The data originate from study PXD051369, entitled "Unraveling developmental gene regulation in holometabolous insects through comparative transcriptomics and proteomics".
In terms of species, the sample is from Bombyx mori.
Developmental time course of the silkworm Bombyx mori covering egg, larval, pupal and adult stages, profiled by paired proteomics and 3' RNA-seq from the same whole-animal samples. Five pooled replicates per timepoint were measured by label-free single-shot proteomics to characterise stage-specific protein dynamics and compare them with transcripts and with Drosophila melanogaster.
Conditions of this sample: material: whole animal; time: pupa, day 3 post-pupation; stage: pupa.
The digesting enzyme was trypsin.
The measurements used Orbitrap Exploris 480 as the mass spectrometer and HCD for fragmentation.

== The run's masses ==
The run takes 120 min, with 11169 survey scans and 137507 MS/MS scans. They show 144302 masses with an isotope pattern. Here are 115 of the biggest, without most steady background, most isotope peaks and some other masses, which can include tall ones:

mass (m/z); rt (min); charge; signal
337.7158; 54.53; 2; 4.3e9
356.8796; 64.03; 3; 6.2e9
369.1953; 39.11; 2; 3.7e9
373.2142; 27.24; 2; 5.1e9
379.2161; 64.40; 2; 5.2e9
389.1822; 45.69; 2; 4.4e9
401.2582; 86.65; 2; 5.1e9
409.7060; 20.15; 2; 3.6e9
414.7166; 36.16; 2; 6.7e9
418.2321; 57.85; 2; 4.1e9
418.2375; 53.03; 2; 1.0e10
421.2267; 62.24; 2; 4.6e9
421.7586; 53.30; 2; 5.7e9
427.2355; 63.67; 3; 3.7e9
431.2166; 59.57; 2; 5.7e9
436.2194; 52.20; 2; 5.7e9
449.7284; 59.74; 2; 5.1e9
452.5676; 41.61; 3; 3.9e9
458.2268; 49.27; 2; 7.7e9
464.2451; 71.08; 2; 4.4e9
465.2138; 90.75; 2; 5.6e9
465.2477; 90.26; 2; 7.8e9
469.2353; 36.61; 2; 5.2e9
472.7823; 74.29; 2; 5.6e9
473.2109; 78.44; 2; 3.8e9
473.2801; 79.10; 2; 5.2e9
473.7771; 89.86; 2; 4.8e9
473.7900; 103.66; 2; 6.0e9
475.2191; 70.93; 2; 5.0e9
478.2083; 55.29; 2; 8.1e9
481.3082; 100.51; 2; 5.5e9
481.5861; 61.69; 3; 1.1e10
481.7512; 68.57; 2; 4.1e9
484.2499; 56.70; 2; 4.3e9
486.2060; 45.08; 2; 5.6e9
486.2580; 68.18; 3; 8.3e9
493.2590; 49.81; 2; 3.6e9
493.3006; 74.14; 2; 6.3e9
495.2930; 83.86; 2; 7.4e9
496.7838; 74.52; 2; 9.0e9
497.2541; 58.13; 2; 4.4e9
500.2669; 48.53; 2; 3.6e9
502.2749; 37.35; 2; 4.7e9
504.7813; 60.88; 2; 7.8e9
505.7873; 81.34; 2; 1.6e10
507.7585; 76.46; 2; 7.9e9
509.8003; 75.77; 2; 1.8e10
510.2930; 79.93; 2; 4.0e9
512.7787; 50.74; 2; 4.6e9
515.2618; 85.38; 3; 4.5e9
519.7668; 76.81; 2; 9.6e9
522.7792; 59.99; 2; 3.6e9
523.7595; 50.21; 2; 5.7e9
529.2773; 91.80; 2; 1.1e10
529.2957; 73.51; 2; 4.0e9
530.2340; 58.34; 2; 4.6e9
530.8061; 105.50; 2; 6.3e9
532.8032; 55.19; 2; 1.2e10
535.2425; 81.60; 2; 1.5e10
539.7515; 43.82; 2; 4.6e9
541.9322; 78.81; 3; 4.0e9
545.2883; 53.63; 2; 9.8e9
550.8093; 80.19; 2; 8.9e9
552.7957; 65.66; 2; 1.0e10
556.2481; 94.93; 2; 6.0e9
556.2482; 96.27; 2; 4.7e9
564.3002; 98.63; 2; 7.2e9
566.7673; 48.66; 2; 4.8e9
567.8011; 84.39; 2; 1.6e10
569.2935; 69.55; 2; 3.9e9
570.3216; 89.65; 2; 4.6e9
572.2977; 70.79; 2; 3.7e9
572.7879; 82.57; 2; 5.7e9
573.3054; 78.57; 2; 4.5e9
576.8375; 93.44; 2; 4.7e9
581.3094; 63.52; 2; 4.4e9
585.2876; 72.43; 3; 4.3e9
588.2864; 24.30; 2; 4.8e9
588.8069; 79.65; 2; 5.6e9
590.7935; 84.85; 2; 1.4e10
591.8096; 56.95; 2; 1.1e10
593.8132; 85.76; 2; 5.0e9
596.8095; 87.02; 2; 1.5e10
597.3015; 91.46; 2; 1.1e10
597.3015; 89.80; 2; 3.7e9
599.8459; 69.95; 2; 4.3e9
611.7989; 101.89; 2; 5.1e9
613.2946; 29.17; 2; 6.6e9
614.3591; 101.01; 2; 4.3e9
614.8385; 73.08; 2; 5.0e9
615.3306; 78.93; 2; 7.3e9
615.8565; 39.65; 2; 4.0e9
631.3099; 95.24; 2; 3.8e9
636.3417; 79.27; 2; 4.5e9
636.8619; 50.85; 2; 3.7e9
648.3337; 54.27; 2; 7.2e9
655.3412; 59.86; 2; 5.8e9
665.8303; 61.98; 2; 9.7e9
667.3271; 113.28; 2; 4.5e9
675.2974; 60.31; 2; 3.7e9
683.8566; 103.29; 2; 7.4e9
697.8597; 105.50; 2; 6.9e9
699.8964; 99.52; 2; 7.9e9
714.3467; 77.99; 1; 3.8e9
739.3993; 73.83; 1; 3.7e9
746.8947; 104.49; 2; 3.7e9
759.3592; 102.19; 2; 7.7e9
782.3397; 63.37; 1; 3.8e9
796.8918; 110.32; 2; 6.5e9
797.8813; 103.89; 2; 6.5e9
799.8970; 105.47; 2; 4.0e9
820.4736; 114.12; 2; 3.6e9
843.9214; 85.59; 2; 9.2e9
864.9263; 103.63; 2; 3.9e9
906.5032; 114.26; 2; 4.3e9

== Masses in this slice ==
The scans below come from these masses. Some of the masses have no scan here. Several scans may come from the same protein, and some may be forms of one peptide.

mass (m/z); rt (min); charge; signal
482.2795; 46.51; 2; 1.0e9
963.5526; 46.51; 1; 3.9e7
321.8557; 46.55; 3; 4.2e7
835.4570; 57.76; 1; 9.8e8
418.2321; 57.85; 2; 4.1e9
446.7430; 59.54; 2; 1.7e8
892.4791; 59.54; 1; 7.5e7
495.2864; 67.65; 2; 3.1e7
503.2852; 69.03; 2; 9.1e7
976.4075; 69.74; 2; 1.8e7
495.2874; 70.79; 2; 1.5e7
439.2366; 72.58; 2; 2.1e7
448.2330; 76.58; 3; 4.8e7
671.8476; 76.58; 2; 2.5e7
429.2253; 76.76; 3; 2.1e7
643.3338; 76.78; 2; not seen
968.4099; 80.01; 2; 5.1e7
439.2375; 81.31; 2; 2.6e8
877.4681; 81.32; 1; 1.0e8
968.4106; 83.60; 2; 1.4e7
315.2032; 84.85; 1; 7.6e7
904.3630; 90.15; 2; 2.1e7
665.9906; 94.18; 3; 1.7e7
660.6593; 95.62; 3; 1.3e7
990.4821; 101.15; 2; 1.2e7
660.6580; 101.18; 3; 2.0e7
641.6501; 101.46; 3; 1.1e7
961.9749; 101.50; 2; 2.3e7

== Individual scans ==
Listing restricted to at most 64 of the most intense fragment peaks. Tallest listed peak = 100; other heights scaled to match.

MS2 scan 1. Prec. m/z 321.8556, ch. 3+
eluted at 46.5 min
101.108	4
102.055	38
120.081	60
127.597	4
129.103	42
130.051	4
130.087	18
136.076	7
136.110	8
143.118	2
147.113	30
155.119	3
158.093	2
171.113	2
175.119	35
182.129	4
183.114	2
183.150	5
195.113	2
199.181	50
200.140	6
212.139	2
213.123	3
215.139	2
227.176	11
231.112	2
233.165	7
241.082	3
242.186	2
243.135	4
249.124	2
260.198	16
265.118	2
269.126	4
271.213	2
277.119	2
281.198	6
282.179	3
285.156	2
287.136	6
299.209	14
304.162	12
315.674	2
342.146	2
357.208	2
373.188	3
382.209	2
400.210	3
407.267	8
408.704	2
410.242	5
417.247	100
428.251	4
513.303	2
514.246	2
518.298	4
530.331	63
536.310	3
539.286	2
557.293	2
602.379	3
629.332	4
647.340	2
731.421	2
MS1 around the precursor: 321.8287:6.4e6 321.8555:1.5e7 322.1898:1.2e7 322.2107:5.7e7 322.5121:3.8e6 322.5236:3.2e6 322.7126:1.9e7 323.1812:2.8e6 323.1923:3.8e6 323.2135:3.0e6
Ranking:
- KAVEEFLK - 99%
From: Sex-specific storage-protein 2 (SP2, P20613)
Explained peaks: 120.081 immonium F, 129.103 y(1)-H2O, 102.055 immonium E, 147.113 y(1), 130.087 y(1)-NH3, 260.198 y(2), 299.209 b(3), 407.267 y(3), 281.198 b(3)-H2O, 200.140 b(2), 410.242 b(4)-H2O, 518.298 y(4)-H2O, 428.251 b(4), 182.129 b(2)-H2O, 101.108 a(1), 536.310 y(4), 282.179 b(3)-NH3, 183.114 b(2)-NH3, 647.340 y(5)-H2O, 242.186 y(2)-H2O, 539.286 b(5)-H2O, 271.213 a(3), 557.293 b(5)

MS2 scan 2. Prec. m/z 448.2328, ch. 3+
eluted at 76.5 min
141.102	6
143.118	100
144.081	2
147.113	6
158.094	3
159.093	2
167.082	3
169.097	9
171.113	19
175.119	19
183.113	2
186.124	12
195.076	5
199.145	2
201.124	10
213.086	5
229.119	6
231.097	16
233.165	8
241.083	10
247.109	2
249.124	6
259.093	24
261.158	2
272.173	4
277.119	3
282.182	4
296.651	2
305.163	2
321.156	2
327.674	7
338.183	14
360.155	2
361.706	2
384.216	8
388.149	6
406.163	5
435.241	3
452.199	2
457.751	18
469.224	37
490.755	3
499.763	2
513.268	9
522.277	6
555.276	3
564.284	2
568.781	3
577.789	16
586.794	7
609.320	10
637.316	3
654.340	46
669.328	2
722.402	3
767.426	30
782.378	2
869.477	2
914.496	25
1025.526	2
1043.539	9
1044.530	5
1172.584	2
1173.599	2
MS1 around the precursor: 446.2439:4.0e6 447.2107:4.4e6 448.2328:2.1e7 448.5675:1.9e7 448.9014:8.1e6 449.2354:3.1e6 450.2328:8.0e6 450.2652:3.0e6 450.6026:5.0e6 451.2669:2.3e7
Ranking:
- AVEEFLK(cam)MYR - 90%
From: Sex-specific storage-protein 2 (SP2, P20613)
Explained peaks: 143.118 a(2), 654.340 y(4), 469.224 y(3), 767.426 y(5), 914.496 y(6), 259.093 internal EE, 175.119 y(1), 171.113 b(2), 457.751 y(6)²⁺, 231.097 internal EE-CO, 577.789 y(8)-H2O²⁺, 338.183 y(2), 241.083 internal EE-H2O, 201.124 internal VE-CO, 1043.539 y(7), 513.268 y(7)-H2O²⁺, 384.216 y(5)²⁺, 233.165 internal FL-CO, 327.674 y(4)²⁺, 586.794 y(8)²⁺, 229.119 internal VE, 388.149 internal EEF-H2O, 522.277 y(7)²⁺, 249.124 internal EF-CO, 406.163 internal EEF, 637.316 y(4)-NH3, 158.094 y(1)-NH3, 277.119 internal EF, 321.156 y(2)-NH3, 261.158 internal FL, 452.199 y(3)-NH3, 1025.526 y(7)-H2O, 1172.584 y(8)

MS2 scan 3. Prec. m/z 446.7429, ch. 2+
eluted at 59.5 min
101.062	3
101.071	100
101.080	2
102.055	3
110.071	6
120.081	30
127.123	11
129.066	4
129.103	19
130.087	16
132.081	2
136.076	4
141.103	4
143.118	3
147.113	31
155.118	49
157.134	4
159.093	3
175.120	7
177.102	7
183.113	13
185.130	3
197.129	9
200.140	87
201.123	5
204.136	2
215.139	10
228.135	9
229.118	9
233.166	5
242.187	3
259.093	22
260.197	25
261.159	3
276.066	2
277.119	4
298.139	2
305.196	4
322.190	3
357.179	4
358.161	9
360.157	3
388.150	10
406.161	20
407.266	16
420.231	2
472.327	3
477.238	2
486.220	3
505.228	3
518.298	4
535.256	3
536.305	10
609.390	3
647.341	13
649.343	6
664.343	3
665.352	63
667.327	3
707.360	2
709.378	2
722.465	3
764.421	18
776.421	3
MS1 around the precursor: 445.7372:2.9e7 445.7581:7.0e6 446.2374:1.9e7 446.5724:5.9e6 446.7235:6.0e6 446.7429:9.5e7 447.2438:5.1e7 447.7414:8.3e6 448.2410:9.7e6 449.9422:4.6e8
Compared with scan 1, this peptide measures about 71.07 Da lighter. The peaks in common include scan 1's y(1), y(2), y(3) and y(4). Moved by the same mass: scan 1's b(2) to 129.066 (b(1) here), b(3) to 228.135 (b(2) here), b(4) to 357.179 (b(3) here), b(5) to 486.220 (b(4) here).
Ranking:
- (cam)-AVEEFLK - 90%
From: Sex-specific storage-protein 2 (SP2, P20613)
Explained peaks: 101.071 a(1), 200.140 a(2), 665.352 y(5), 147.113 y(1), 120.081 immonium F, 260.197 y(2), 259.093 internal EE, 406.161 internal EEF, 129.103 y(1)-H2O, 764.421 y(6), 130.087 y(1)-NH3, 407.266 y(3), 647.341 y(5)-H2O, 536.305 y(4), 388.150 internal EEF-H2O, 228.135 b(2), 358.161 internal VEE, 229.118 internal VE, 201.123 internal VE-CO, 233.166 internal FL-CO, 129.066 b(1), 518.298 y(4)-H2O, 357.179 b(3), 277.119 internal EF, 505.228 internal VEEF, 242.187 y(2)-H2O, 261.159 internal FL, 102.055 immonium E, 486.220 b(4)

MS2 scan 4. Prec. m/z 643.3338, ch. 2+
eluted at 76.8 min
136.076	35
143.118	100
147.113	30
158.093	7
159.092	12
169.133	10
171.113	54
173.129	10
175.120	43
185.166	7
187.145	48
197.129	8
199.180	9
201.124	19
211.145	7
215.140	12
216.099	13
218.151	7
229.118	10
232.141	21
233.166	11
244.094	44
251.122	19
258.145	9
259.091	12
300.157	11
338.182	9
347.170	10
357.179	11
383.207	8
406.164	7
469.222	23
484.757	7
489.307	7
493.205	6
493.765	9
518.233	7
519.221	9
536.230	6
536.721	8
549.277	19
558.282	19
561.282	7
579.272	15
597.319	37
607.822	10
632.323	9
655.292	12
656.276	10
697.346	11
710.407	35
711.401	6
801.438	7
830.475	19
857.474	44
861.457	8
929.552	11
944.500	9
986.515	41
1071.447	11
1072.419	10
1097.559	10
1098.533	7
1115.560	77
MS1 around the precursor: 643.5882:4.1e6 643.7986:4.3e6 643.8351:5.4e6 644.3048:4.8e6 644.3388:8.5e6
Relative to scan 2, the neutral mass is about 57.02 Da lighter. The peaks in common include that scan's b(2), y(1), y(2) and y(3). Moved by the same mass, divided by the ion's charge: that scan's y(4) to 597.319, y(5) to 710.407, y(6) to 857.474, y(7) to 986.515, y(7)²⁺ to 493.765.
Ranking:
- AVEEFLKMYR - 99%
From: Sex-specific storage-protein 2 (SP2, P20613)
Explained peaks: 143.118 a(2), 1115.560 y(8), 171.113 b(2), 857.474 y(6), 175.120 y(1), 986.515 y(7), 597.319 y(4), 136.076 immonium Y, 710.407 y(5), 469.222 y(3), 558.282 y(8)²⁺, 201.124 internal VE-CO, 549.277 y(8)-H2O²⁺, 259.091 internal EE, 300.157 b(3), 607.822 y(9)²⁺, 1097.559 y(8)-H2O, 229.118 internal VE, 493.765 y(7)²⁺, 338.182 y(2), 406.164 internal EEF, 484.757 y(7)-H2O²⁺, 158.093 y(1)-NH3, 1098.533 y(8)-NH3

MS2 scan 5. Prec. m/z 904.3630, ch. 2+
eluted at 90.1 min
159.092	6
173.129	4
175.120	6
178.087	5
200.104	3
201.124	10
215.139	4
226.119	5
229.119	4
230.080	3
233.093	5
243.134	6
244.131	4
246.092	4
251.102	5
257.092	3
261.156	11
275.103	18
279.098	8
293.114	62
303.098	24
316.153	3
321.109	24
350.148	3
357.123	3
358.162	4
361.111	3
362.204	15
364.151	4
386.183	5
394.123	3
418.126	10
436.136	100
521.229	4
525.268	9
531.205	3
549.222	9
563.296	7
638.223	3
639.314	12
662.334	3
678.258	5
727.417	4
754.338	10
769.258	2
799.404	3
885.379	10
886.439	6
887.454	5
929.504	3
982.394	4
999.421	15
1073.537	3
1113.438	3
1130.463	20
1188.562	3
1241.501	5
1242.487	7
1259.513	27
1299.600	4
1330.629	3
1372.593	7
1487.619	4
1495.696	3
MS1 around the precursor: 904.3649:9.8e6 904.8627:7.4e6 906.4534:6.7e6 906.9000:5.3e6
Ranking:
- (ac)-DYDIEMNMDNYTNK - 80%
From: Sex-specific storage-protein 2 (SP2, P20613), if the peptide is right
Explained peaks: 436.136 b(3), 293.114 a(2), 1259.513 y(10), 321.109 b(2), 303.098 b(2)-H2O, 1130.463 y(9), 999.421 y(8), 362.204 y(3), 639.314 y(5), 261.156 y(2), 754.338 y(6), 418.126 b(3)-H2O, 201.124 internal DI-CO, 885.379 y(7), 549.222 b(4), 525.268 y(4), 279.098 internal YD, 1372.593 y(11), 1242.487 y(10)-NH3, 243.134 internal IE, 678.258 b(5), 1241.501 y(10)-H2O, 251.102 internal YD-CO, 1487.619 y(12), 215.139 internal IE-CO, 521.229 a(4), 358.162 internal DIE, 229.119 internal DI, 982.394 y(8)-NH3, 244.131 y(2)-NH3, 246.092 internal MN, 1113.438 y(9)-NH3, 531.205 b(4)-H2O

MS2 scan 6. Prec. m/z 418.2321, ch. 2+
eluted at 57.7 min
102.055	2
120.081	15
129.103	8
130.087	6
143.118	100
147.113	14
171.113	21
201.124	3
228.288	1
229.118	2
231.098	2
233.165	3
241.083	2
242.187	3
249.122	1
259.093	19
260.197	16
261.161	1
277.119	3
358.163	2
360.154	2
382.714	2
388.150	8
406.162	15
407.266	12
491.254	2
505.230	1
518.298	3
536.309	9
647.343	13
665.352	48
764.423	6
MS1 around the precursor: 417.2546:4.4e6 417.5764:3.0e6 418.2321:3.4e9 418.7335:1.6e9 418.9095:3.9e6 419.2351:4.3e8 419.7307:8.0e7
Compared with scan 3, this peptide measures about 57.02 Da lighter. The peaks in common include scan 3's y(1), y(2), y(3), y(4), y(5) and y(6). Moved by the same mass: scan 3's b(2) to 171.113.
Ranking:
- AVEEFLK - 99%
From: Sex-specific storage-protein 2 (SP2, P20613)
Explained peaks: 143.118 a(2), 665.352 y(5), 171.113 b(2), 259.093 internal EE, 260.197 y(2), 406.162 internal EEF, 120.081 immonium F, 147.113 y(1), 647.343 y(5)-H2O, 407.266 y(3), 536.309 y(4), 129.103 y(1)-H2O, 388.150 internal EEF-H2O, 764.423 y(6), 130.087 y(1)-NH3, 518.298 y(4)-H2O, 233.165 internal FL-CO, 201.124 internal VE-CO, 277.119 internal EF, 242.187 y(2)-H2O, 102.055 immonium E, 241.083 internal EE-H2O, 229.118 internal VE, 382.714 y(6)²⁺, 358.163 internal VEE, 231.098 internal EE-CO, 261.161 internal FL, 249.122 internal EF-CO, 505.230 internal VEEF

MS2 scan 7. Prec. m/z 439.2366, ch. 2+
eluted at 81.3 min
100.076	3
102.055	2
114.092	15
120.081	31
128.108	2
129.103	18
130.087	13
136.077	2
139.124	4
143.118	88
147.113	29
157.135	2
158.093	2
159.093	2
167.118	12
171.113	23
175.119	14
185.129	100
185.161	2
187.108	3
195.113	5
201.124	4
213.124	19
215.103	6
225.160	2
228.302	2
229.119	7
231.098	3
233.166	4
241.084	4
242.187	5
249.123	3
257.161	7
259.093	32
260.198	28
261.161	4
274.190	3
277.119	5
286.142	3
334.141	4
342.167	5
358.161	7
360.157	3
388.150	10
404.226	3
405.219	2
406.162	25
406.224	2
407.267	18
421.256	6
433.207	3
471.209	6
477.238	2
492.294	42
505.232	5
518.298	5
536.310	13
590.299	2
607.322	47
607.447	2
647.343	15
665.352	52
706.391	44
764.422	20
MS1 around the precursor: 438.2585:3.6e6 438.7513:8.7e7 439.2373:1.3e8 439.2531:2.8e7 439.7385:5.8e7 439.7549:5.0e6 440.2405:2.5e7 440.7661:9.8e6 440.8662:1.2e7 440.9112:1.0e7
Compared with scan 3, the neutral mass is about 15.01 Da lighter. The peaks in common include scan 3's y(1), y(2), y(3), y(4), y(5) and y(6). Shifted by that mass: that scan's b(2) to 213.124, b(3) to 342.167, b(4) to 471.209.
Ranking:
- (ac)-AVEEFLK - 90%
From: Sex-specific storage-protein 2 (SP2, P20613)
Explained peaks: 185.129 a(2), 665.352 y(5), 259.093 internal EE, 120.081 immonium F, 147.113 y(1), 260.198 y(2), 406.162 internal EEF, 764.422 y(6), 213.124 b(2), 407.267 y(3), 129.103 y(1)-H2O, 647.343 y(5)-H2O, 130.087 y(1)-NH3, 536.310 y(4), 388.150 internal EEF-H2O, 229.119 internal VE, 358.161 internal VEE, 471.209 b(4), 195.113 b(2)-H2O, 242.187 y(2)-H2O, 518.298 y(4)-H2O, 277.119 internal EF, 342.167 b(3), 505.232 internal VEEF, 233.166 internal FL-CO, 201.124 internal VE-CO, 241.084 internal EE-H2O, 261.161 internal FL, 249.123 internal EF-CO, 231.098 internal EE-CO, 102.055 immonium E

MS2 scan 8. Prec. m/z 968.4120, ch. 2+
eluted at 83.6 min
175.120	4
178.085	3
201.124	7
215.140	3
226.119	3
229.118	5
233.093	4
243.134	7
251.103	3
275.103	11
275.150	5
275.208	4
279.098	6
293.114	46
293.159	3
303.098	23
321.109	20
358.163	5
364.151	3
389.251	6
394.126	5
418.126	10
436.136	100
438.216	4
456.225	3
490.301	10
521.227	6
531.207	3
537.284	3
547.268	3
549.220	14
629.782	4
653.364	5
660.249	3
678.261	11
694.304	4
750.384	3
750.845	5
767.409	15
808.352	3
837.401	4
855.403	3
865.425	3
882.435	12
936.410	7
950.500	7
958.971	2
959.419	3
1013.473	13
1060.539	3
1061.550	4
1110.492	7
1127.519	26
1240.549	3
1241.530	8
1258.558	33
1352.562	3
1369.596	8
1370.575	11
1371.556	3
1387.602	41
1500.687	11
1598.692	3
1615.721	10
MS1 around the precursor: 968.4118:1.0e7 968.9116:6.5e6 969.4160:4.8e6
Ranking:
- (ac)-DYDIEMNMDNYTNKK - 70%
From: Sex-specific storage-protein 2 (SP2, P20613), if the peptide is right
Explained peaks: 436.136 b(3), 293.114 a(2), 1387.602 y(11), 1258.558 y(10), 1127.519 y(9), 303.098 b(2)-H2O, 321.109 b(2), 767.409 y(6), 549.220 b(4), 1013.473 y(8), 882.435 y(7), 678.261 b(5), 1370.575 y(11)-NH3, 1500.687 y(12), 490.301 y(4), 418.126 b(3)-H2O, 1615.721 y(13), 1241.530 y(10)-NH3, 1369.596 y(11)-H2O, 243.134 internal IE, 201.124 internal DI-CO, 1110.492 y(9)-NH3, 389.251 y(3), 521.227 a(4), 279.098 internal YD, 653.364 y(5), 229.118 internal DI, 358.163 internal DIE, 750.845 y(12)²⁺, 275.208 y(2), 629.782 y(10)²⁺, 694.304 y(11)²⁺, 215.140 internal IE-CO, 750.384 y(6)-NH3, 1598.692 y(13)-NH3, 531.207 b(4)-H2O, 660.249 b(5)-H2O, 251.103 internal YD-CO, 1240.549 y(10)-H2O

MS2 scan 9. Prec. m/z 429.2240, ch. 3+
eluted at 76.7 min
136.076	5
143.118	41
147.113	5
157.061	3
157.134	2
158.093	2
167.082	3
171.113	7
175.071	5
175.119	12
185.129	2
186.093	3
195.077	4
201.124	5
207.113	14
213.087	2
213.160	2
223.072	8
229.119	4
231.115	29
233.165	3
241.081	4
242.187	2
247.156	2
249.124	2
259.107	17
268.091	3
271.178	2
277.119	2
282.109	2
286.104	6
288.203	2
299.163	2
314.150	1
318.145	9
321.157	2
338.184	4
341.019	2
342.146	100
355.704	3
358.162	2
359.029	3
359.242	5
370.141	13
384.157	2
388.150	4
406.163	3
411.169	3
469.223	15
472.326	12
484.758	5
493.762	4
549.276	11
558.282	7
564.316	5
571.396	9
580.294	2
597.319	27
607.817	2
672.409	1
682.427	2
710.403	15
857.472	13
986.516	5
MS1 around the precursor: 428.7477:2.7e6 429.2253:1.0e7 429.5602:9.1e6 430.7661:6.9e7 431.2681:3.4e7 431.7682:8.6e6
The same neutral mass as scan 4, in a different charge state and at about the same time. Shared peaks include that scan's y(3), y(4), y(5), y(6), y(7), y(7)²⁺, y(8)²⁺ and y(9)²⁺.
Ranking:
- AVEEFLKMYR - 99%
From: Sex-specific storage-protein 2 (SP2, P20613)
Explained peaks: 143.118 a(2), 597.319 y(4), 469.223 y(3), 710.403 y(5), 857.472 y(6), 175.119 y(1), 549.276 y(8)-H2O²⁺, 558.282 y(8)²⁺, 171.113 b(2), 986.516 y(7), 484.758 y(7)-H2O²⁺, 136.076 immonium Y, 338.184 y(2), 493.762 y(7)²⁺, 388.150 internal EEF-H2O, 406.163 internal EEF, 355.704 y(5)²⁺, 607.817 y(9)²⁺, 158.093 y(1)-NH3, 299.163 y(4)²⁺, 358.162 internal VEE, 580.294 y(4)-NH3, 321.157 y(2)-NH3

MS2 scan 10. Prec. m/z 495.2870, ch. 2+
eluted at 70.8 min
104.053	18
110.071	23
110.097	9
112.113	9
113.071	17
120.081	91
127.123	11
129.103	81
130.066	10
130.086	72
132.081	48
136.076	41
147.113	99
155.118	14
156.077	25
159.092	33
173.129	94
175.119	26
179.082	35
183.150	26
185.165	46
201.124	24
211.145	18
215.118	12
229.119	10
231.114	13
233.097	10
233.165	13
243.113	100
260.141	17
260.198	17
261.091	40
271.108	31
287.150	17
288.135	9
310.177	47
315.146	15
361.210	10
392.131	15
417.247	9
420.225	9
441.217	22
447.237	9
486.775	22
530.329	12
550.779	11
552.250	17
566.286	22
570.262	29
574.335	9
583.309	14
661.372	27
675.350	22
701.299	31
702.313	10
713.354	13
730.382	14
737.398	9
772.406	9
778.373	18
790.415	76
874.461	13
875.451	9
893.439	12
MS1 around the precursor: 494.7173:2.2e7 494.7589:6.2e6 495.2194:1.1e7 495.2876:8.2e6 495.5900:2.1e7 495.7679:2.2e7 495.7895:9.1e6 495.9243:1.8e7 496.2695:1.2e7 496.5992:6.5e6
Relative to scan 1, this peptide measures about 26.01 Da heavier. The peaks in common include that scan's y(1) and y(2). Moved by the same mass: scan 1's b(5) to 583.309.
Ranking:
- (+26)-KAVEEFLK - 75%
From: Sex-specific storage-protein 2 (SP2, P20613), if the peptide is right
Explained peaks: 147.113 y(1), 120.081 immonium F, 129.103 y(1)-H2O, 130.086 y(1)-NH3, 486.775 prec-NH3²⁺, 566.286 b(5)-NH3, 260.141 y(4)-NH3²⁺, 260.198 y(2), 155.118 b(1), 583.309 b(5), 730.382 b(6), 713.354 b(6)-NH3, 127.123 a(1)

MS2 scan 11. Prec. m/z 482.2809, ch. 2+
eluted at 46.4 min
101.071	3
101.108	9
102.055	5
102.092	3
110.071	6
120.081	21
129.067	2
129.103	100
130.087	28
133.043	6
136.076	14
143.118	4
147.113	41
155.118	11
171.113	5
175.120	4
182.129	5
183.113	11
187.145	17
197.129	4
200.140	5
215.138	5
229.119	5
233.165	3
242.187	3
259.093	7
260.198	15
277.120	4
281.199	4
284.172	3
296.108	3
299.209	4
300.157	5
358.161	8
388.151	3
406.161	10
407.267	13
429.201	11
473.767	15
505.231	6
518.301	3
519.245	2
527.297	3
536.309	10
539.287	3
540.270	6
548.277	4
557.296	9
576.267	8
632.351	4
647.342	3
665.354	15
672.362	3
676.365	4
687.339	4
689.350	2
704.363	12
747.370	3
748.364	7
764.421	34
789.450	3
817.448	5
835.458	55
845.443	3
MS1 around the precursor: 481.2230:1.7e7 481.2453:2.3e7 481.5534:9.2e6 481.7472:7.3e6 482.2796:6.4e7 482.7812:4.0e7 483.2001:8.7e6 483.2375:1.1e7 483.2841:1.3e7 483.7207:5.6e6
Same neutral mass as scan 1, at another charge and at about the same time. The peaks in common include that scan's b(2), b(3), b(5), y(1), y(2), y(3) and y(4).
Ranking:
- KAVEEFLK - 99%
From: Sex-specific storage-protein 2 (SP2, P20613)
Explained peaks: 129.103 y(1)-H2O, 835.458 y(7), 147.113 y(1), 764.421 y(6), 130.087 y(1)-NH3, 120.081 immonium F, 665.354 y(5), 473.767 prec-NH3²⁺, 260.198 y(2), 407.267 y(3), 704.363 b(6), 183.113 b(2)-NH3, 429.201 internal AVEE, 536.309 y(4), 406.161 internal EEF, 101.108 a(1), 557.296 b(5), 358.161 internal VEE, 259.093 internal EE, 505.231 internal VEEF, 540.270 b(5)-NH3, 229.119 internal VE, 817.448 b(7), 171.113 internal AV, 200.140 b(2), 182.129 b(2)-H2O, 102.055 immonium E, 300.157 internal AVE, 143.118 internal AV-CO, 687.339 b(6)-NH3, 299.209 b(3), 277.120 internal EF, 676.365 a(6), 281.199 b(3)-H2O, 789.450 a(7), 647.342 y(5)-H2O, 539.287 b(5)-H2O, 518.301 y(4)-H2O, 242.187 y(2)-H2O, 388.151 internal EEF-H2O, 519.245 internal EEFL

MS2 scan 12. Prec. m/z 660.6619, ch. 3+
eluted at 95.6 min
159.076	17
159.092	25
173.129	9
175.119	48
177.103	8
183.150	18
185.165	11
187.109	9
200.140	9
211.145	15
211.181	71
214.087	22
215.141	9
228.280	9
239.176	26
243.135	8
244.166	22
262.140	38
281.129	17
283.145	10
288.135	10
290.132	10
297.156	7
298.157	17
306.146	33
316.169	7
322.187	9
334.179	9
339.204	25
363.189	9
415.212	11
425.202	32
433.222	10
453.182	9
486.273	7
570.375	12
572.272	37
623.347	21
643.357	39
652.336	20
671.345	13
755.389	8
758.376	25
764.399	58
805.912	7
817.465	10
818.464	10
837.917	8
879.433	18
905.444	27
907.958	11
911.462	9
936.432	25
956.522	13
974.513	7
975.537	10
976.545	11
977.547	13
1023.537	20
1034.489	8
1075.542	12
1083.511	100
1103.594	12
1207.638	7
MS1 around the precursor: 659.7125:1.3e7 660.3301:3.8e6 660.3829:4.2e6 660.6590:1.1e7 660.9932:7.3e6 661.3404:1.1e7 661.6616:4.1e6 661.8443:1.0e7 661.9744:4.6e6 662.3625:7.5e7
Ranking:
- TGFMPK(cam)NLEFSVFYDK - 65%
- TGFM(cam)PKNLEFSVFYDK - 5%
From: Sex-specific storage-protein 2 (SP2, P20613), if the peptide is right
Explained peaks under the best match: 262.140 y(2), 572.272 y(4), 306.146 b(3), 425.202 y(3), 905.444 y(7), 758.376 y(6), 159.076 b(2), 671.345 y(5), 1075.542 b(9), 288.135 b(3)-H2O, 334.179 internal FSV, 911.462 y(14)²⁺, 1034.489 y(8), 837.917 y(13)²⁺, 316.169 internal FSV-H2O

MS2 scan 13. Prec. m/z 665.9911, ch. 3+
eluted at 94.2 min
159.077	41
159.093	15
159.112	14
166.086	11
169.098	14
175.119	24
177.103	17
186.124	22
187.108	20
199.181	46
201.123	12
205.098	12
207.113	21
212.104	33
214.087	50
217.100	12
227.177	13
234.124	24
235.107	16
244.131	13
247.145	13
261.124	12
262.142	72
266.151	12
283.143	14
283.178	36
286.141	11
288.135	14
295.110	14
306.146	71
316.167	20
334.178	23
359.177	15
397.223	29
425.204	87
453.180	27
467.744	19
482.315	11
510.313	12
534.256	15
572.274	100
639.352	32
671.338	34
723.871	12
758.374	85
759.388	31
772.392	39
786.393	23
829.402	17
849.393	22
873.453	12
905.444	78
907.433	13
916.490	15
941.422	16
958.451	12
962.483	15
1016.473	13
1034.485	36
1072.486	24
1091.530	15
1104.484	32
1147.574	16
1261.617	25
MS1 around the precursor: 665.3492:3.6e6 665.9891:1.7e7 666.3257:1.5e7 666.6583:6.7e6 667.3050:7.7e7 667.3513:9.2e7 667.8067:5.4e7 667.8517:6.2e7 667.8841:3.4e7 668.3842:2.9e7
Ranking:
- TGFM(ox)PK(cam)NLEFSVFYDK - 90%
From: Sex-specific storage-protein 2 (SP2, P20613)
Explained peaks: 572.274 y(4), 425.204 y(3), 758.374 y(6), 905.444 y(7), 262.142 y(2), 306.146 b(3), 159.077 b(2), 772.392 y(12)²⁺, 283.178 internal PK(cam), 1034.485 y(8), 671.338 y(5), 639.352 internal PK(cam)NLE, 397.223 internal PK(cam)N, 453.180 b(4), 1261.617 y(10), 786.393 b(13)²⁺, 334.178 internal FSV, 849.393 b(7), 207.113 internal FS-CO, 187.108 internal SV, 316.167 internal FSV-H2O, 177.103 internal GF-CO, 1147.574 y(9), 235.107 internal FS, 359.177 b(6)-H2O²⁺, 1091.530 b(9), 962.483 b(8), 169.098 internal SV-H2O, 288.135 b(3)-H2O, 295.110 internal FM(ox), 159.112 internal SV-CO, 247.145 internal VF, 1016.473 y(8)-H2O, 244.131 y(2)-H2O, 205.098 internal GF, 723.871 y(11)²⁺, 217.100 internal FS-H2O

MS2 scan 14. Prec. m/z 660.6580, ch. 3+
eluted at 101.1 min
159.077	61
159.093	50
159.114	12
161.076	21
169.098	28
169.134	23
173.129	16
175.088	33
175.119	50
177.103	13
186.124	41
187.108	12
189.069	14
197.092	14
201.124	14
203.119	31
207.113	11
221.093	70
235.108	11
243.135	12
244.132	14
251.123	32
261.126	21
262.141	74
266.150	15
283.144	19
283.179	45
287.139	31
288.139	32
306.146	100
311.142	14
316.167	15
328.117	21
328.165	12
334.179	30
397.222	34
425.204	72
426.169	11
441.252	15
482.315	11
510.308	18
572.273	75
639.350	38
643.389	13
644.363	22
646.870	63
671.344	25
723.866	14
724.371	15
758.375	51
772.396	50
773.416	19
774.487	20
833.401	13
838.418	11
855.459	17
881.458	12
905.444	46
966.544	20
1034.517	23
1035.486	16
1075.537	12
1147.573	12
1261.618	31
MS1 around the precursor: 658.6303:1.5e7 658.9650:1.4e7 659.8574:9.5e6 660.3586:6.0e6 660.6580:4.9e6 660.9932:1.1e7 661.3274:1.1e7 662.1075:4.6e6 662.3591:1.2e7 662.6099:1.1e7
Compared with scan 13, this peptide measures about 16.00 Da lighter. Shared peaks include scan 13's y(4), y(5), y(6), y(7), y(9), y(10), y(11)²⁺ and y(12)²⁺. Moved by the same mass: scan 13's b(7) to 833.401, b(9) to 1075.537.
Ranking:
- TGFMPK(cam)NLEFSVFYDK - 90%
From: Sex-specific storage-protein 2 (SP2, P20613)
Explained peaks: 306.146 b(3), 572.273 y(4), 262.141 y(2), 425.204 y(3), 159.077 b(2), 758.375 y(6), 772.396 y(12)²⁺, 905.444 y(7), 639.350 internal PK(cam)NLE, 397.222 internal PK(cam)N, 288.139 b(3)-H2O, 1261.618 y(10), 334.179 internal FSV, 671.344 y(5), 510.308 internal PK(cam)NL, 316.167 internal FSV-H2O, 724.371 y(11)²⁺ isotope, 723.866 y(11)²⁺, 244.132 y(2)-H2O, 833.401 b(7), 1147.573 y(9), 1075.537 b(9), 426.169 internal FYD

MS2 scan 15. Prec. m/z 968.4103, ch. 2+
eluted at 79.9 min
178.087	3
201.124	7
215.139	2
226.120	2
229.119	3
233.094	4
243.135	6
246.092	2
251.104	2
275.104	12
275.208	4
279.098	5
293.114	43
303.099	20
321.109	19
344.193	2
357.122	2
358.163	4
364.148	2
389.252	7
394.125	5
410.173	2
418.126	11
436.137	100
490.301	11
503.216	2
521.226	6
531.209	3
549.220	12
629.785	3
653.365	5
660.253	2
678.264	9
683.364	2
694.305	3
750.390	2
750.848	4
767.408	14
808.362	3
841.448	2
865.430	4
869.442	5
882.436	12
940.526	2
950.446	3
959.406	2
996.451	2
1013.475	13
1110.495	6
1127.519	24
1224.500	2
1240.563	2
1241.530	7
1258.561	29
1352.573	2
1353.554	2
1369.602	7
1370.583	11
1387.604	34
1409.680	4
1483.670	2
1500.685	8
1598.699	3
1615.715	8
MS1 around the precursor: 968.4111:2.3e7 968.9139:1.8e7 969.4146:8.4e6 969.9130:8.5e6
Ranking:
- (ac)-DYDIEMNMDNYTNKK - 75%
From: Sex-specific storage-protein 2 (SP2, P20613), if the peptide is right
Explained peaks: 436.137 b(3), 293.114 a(2), 1387.604 y(11), 1258.561 y(10), 1127.519 y(9), 303.099 b(2)-H2O, 321.109 b(2), 767.408 y(6), 1013.475 y(8), 882.436 y(7), 549.220 b(4), 1370.583 y(11)-NH3, 490.301 y(4), 418.126 b(3)-H2O, 678.264 b(5), 1500.685 y(12), 1615.715 y(13), 1241.530 y(10)-NH3, 389.252 y(3), 201.124 internal DI-CO, 1369.602 y(11)-H2O, 1110.495 y(9)-NH3, 521.226 a(4), 243.135 internal IE, 279.098 internal YD, 653.365 y(5), 358.163 internal DIE, 750.848 y(12)²⁺, 275.208 y(2), 229.119 internal DI, 1598.699 y(13)-NH3, 531.209 b(4)-H2O, 629.785 y(10)²⁺, 694.305 y(11)²⁺, 808.362 y(13)²⁺, 251.104 internal YD-CO, 660.253 b(5)-H2O, 1483.670 y(12)-NH3, 959.406 prec-H2O²⁺, 996.451 y(8)-NH3, 215.139 internal IE-CO, 344.193 internal TNK, 246.092 internal MN

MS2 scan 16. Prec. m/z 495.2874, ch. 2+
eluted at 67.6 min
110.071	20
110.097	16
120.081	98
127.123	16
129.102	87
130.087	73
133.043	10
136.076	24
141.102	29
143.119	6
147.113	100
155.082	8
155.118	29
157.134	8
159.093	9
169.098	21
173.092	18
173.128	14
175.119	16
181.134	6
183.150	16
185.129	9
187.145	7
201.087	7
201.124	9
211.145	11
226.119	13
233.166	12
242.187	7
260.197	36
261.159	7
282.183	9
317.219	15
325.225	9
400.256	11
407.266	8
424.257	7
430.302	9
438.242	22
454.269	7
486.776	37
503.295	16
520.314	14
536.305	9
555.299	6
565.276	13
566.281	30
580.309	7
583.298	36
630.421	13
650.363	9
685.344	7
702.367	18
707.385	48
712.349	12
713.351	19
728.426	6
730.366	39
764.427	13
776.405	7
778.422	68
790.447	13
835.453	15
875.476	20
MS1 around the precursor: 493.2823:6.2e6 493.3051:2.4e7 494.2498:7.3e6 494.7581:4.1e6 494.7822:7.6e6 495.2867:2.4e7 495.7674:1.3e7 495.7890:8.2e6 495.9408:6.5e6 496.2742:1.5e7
Against scan 11, this peptide measures about 26.01 Da heavier. The peaks in common include scan 11's y(1), y(2), y(3), y(4), y(6) and y(7). Moved by the same mass: scan 11's b(3) to 325.225, b(5) to 583.298, b(6) to 730.366.
Ranking:
- (+26)-KAVEEFLK - 90%
From: Sex-specific storage-protein 2 (SP2, P20613)
Explained peaks: 147.113 y(1), 120.081 immonium F, 129.102 y(1)-H2O, 130.087 y(1)-NH3, 730.366 b(6), 486.776 prec-NH3²⁺, 260.197 y(2), 583.298 b(5), 566.281 b(5)-NH3, 155.118 b(1), 713.351 b(6)-NH3, 127.123 a(1), 835.453 y(7), 764.427 y(6), 233.166 internal FL-CO, 325.225 b(3), 536.305 y(4), 407.266 y(3), 454.269 b(4), 242.187 y(2)-H2O, 261.159 internal FL

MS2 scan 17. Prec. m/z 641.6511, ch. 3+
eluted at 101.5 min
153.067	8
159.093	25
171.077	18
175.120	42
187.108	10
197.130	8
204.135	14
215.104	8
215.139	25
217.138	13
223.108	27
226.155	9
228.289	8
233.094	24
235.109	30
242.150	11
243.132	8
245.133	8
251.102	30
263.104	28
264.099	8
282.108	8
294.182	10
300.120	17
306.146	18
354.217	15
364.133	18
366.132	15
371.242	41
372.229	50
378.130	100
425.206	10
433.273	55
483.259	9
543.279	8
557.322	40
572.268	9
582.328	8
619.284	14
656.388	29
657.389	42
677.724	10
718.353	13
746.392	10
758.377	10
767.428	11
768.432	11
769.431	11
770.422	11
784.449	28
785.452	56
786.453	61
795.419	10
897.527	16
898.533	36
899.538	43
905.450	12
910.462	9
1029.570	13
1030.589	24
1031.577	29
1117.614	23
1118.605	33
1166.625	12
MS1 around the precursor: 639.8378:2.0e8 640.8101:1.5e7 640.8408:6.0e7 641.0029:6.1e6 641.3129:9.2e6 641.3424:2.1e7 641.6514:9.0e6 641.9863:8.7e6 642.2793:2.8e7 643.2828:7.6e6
Compared with scan 14, the neutral mass is about 57.02 Da lighter. The peaks in common include that scan's b(3), y(3), y(6) and y(7).
Ranking:
- TGFMPKNLEFSVFYDK - 90%
From: Sex-specific storage-protein 2 (SP2, P20613)
Explained peaks: 306.146 b(3), 905.450 y(7), 425.206 y(3), 758.377 y(6)

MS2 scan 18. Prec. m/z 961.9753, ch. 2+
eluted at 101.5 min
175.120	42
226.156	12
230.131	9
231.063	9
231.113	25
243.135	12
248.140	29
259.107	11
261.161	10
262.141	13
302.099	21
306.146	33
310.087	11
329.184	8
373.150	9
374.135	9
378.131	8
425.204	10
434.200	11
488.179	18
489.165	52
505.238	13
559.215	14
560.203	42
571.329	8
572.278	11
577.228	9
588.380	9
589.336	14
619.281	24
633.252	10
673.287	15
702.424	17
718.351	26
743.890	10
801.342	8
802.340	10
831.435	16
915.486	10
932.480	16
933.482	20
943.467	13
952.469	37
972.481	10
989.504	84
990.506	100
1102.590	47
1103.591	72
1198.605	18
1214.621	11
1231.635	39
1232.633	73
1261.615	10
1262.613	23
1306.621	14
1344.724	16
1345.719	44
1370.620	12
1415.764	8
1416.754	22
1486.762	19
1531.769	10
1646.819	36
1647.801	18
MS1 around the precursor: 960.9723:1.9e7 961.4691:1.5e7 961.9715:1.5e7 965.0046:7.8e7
Relative to scan 14, this peptide measures about 57.02 Da lighter. Recurring here: that scan's b(3), y(2), y(3), y(4) and y(10). Shifted by that mass, divided by the ion's charge: scan 14's y(12)²⁺ to 743.890.
Ranking:
- TGFMPKNLEFSVFYDK - 90%
From: Sex-specific storage-protein 2 (SP2, P20613)
Explained peaks: 306.146 b(3), 1486.762 y(12), 262.141 y(2), 572.278 y(4), 425.204 y(3), 743.890 y(12)²⁺, 1261.615 y(10)

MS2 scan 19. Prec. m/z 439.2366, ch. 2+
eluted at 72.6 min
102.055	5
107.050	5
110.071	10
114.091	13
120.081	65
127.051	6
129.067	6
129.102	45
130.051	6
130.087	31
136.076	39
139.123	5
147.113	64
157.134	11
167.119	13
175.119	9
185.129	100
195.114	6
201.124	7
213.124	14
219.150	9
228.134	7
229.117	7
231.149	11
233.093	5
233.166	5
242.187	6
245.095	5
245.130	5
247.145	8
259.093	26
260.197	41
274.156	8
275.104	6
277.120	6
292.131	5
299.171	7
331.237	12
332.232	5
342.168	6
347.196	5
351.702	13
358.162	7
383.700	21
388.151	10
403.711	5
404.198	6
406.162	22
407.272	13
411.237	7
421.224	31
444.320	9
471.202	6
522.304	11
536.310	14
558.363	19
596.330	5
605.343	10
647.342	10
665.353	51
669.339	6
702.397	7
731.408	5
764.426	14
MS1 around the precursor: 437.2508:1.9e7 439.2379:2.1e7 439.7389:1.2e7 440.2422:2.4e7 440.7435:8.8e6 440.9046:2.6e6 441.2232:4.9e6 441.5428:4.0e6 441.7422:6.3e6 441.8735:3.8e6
Same precursor as scan 7, but 9 min earlier. Recurring here: scan 7's b(2), b(3), y(1), y(2), y(3), y(4), y(5) and y(6).
Ranking:
- (ac)-AVEEFLK - 85%
From: Sex-specific storage-protein 2 (SP2, P20613)
Explained peaks: 185.129 a(2), 120.081 immonium F, 147.113 y(1), 665.353 y(5), 129.102 y(1)-H2O, 260.197 y(2), 130.087 y(1)-NH3, 259.093 internal EE, 406.162 internal EEF, 213.124 b(2), 536.310 y(4), 764.426 y(6), 407.272 y(3), 388.151 internal EEF-H2O, 647.342 y(5)-H2O, 229.117 internal VE, 358.162 internal VEE, 201.124 internal VE-CO, 242.187 y(2)-H2O, 277.120 internal EF, 195.114 b(2)-H2O, 342.168 b(3), 102.055 immonium E

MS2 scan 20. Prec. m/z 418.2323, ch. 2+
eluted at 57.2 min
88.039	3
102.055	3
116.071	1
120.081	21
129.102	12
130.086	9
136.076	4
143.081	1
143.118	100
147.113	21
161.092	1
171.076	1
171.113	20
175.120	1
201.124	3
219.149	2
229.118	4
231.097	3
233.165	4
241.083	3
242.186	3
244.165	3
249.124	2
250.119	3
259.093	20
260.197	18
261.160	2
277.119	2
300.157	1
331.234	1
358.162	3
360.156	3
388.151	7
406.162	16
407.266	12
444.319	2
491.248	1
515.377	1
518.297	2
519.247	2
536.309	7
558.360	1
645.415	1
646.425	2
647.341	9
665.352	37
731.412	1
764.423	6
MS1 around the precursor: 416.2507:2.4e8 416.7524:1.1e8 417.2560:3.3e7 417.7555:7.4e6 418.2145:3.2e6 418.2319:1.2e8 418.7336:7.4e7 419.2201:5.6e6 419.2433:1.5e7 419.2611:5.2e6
Same precursor as scan 6. Shared peaks include scan 6's b(2), y(1), y(2), y(3), y(4), y(5) and y(6).
Ranking:
- AVEEFLK - 99%
From: Sex-specific storage-protein 2 (SP2, P20613)
Explained peaks: 143.118 a(2), 665.352 y(5), 147.113 y(1), 120.081 immonium F, 171.113 b(2), 259.093 internal EE, 260.197 y(2), 406.162 internal EEF, 407.266 y(3), 129.102 y(1)-H2O, 647.341 y(5)-H2O, 130.086 y(1)-NH3, 536.309 y(4), 388.151 internal EEF-H2O, 764.423 y(6), 229.118 internal VE, 233.165 internal FL-CO, 102.055 immonium E, 358.162 internal VEE, 241.083 internal EE-H2O, 231.097 internal EE-CO, 201.124 internal VE-CO, 242.186 y(2)-H2O, 518.297 y(4)-H2O, 277.119 internal EF, 261.160 internal FL, 249.124 internal EF-CO, 519.247 internal EEFL, 300.157 b(3)

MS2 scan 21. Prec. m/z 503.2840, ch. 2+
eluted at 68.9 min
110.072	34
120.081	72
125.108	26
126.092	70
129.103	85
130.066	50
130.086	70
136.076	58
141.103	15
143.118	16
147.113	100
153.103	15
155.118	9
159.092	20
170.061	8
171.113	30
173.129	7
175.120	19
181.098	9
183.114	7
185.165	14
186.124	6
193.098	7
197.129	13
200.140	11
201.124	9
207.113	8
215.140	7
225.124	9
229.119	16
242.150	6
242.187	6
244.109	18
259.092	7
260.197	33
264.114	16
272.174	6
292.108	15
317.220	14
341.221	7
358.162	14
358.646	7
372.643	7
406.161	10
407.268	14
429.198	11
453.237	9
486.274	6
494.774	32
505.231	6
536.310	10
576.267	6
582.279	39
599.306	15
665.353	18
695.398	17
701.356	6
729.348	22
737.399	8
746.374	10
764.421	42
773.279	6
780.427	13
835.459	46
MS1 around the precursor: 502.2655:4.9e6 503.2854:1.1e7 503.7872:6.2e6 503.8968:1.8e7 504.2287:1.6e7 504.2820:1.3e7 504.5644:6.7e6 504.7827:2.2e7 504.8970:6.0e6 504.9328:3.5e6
Compared with scan 11, this peptide measures about 42.01 Da heavier. The peaks in common include that scan's y(1), y(2), y(3), y(4), y(5), y(6) and y(7). Moved by the same mass: that scan's b(2) to 242.150, b(3) to 341.221, b(5) to 599.306, b(6) to 746.374.
Ranking:
- (ac)-KAVEEFLK - 90%
From: Sex-specific storage-protein 2 (SP2, P20613)
Explained peaks: 147.113 y(1), 129.103 y(1)-H2O, 120.081 immonium F, 130.086 y(1)-NH3, 835.459 y(7), 764.421 y(6), 582.279 b(5)-NH3, 260.197 y(2), 494.774 prec-NH3²⁺, 171.113 b(1), 729.348 b(6)-NH3, 665.353 y(5), 143.118 a(1), 229.119 internal VE, 599.306 b(5), 407.268 y(3), 358.162 internal VEE, 429.198 internal AVEE, 536.310 y(4), 746.374 b(6), 406.161 internal EEF, 201.124 internal VE-CO, 453.237 b(4)-NH3, 225.124 b(2)-NH3, 341.221 b(3), 259.092 internal EE, 505.231 internal VEEF, 242.187 y(2)-H2O, 242.150 b(2)

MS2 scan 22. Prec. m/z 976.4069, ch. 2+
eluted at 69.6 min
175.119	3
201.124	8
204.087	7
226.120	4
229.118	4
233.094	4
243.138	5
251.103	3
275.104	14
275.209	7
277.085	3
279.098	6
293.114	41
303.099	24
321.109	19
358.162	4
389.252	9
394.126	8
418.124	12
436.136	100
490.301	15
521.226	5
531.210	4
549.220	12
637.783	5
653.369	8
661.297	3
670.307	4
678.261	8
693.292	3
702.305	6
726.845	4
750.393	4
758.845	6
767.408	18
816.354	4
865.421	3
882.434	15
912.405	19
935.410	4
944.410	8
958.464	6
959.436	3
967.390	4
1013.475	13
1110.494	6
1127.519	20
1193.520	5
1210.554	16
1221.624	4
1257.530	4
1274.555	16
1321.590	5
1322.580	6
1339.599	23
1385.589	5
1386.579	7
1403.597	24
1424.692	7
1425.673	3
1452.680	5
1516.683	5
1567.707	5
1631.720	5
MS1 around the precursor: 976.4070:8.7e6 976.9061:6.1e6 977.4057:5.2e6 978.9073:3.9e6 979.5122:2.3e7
Ranking:
- (ac)-DYDIEM(ox)NMDNYTNKK - 80%
From: Sex-specific storage-protein 2 (SP2, P20613), if the peptide is right
Explained peaks: 436.136 b(3), 293.114 a(2), 1403.597 y(11), 303.099 b(2)-H2O, 1339.599 y(11)-CH4SO, 1127.519 y(9), 321.109 b(2), 767.408 y(6), 1210.554 y(10)-CH4SO, 1274.555 y(10), 882.434 y(7), 490.301 y(4), 1013.475 y(8), 549.220 b(4), 418.124 b(3)-H2O, 389.252 y(3), 678.261 b(5), 653.369 y(5), 201.124 internal DI-CO, 944.410 prec-CH4SO²⁺, 275.209 y(2), 1386.579 y(11)-NH3, 1110.494 y(9)-NH3, 279.098 internal YD, 758.845 y(12)²⁺, 702.305 y(11)²⁺, 521.226 a(4), 1516.683 y(12), 1385.589 y(11)-H2O, 1452.680 y(12)-CH4SO, 1567.707 y(13)-CH4SO, 1631.720 y(13), 637.783 y(10)²⁺, 670.307 y(11)-CH4SO²⁺, 726.845 y(12)-CH4SO²⁺, 816.354 y(13)²⁺, 358.162 internal DIE, 531.210 b(4)-H2O, 229.118 internal DI, 1257.530 y(10)-NH3, 693.292 y(11)-H2O²⁺, 277.085 internal EM(ox), 251.103 internal YD-CO

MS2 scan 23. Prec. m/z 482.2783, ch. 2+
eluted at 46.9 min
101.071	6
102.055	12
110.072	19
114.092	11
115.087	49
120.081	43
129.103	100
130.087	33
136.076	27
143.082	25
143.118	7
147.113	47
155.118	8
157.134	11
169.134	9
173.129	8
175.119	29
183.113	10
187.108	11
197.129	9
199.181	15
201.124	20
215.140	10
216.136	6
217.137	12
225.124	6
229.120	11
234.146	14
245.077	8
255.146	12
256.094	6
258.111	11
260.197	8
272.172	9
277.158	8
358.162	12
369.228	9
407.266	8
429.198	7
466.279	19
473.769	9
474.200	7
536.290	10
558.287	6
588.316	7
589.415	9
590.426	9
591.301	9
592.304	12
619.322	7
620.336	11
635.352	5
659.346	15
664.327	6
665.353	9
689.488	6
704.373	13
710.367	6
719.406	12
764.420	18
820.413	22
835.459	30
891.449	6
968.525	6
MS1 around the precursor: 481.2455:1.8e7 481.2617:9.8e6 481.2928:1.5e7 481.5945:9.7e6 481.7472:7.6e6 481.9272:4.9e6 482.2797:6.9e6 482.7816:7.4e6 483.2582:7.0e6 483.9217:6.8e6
The same neutral mass as scan 1, at another charge and at about the same time. The peaks in common include that scan's y(1), y(2) and y(3).
Ranking:
- KAVEEFLK - 99%
From: Sex-specific storage-protein 2 (SP2, P20613)
Explained peaks: 129.103 y(1)-H2O, 147.113 y(1), 120.081 immonium F, 130.087 y(1)-NH3, 835.459 y(7), 764.420 y(6), 358.162 internal VEE, 102.055 immonium E, 183.113 b(2)-NH3, 665.353 y(5), 473.769 prec-NH3²⁺, 407.266 y(3), 260.197 y(2), 429.198 internal AVEE

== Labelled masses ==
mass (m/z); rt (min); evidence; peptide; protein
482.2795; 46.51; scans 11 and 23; KAVEEFLK; SP2
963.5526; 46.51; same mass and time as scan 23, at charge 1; KAVEEFLK; SP2
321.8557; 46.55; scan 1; KAVEEFLK; SP2
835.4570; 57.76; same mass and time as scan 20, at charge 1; AVEEFLK; SP2
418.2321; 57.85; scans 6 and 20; AVEEFLK; SP2
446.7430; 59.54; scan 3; (cam)-AVEEFLK; SP2
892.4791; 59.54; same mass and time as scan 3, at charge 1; (cam)-AVEEFLK; SP2
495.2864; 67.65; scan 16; (+26)-KAVEEFLK; SP2
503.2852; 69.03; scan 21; (ac)-KAVEEFLK; SP2
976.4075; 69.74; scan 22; (ac)-DYDIEM(ox)NMDNYTNKK (uncertain); SP2, if the peptide is right
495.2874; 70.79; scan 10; (+26)-KAVEEFLK (uncertain); SP2, if the peptide is right
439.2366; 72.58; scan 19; (ac)-AVEEFLK; SP2
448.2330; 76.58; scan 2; AVEEFLK(cam)MYR; SP2
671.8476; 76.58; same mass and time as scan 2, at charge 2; AVEEFLK(cam)MYR; SP2
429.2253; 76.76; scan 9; AVEEFLKMYR; SP2
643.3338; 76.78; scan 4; AVEEFLKMYR; SP2
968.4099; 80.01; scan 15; (ac)-DYDIEMNMDNYTNKK (uncertain); SP2, if the peptide is right
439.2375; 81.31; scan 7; (ac)-AVEEFLK; SP2
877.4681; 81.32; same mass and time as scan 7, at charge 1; (ac)-AVEEFLK; SP2
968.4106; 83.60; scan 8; (ac)-DYDIEMNMDNYTNKK (uncertain); SP2, if the peptide is right
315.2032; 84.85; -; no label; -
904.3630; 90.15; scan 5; (ac)-DYDIEMNMDNYTNK (uncertain); SP2, if the peptide is right
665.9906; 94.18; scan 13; TGFM(ox)PK(cam)NLEFSVFYDK; SP2
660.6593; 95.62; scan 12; TGFMPK(cam)NLEFSVFYDK (uncertain); SP2, if the peptide is right
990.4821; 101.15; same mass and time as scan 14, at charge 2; TGFMPK(cam)NLEFSVFYDK; SP2
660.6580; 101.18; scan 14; TGFMPK(cam)NLEFSVFYDK; SP2
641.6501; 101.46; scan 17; TGFMPKNLEFSVFYDK; SP2
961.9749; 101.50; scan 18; TGFMPKNLEFSVFYDK; SP2

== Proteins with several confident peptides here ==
- Scans 1, 2, 3, 4, 6, 7, 9, 11, 13, 14, 16, 17, 18, 19, 20, 21 and 23: 4 peptides of Sex-specific storage-protein 2 (SP2, P20613). These scans cover residues 77-103 of its 704 residues. Scans 5, 8, 10, 12, 15 and 22 may belong here too.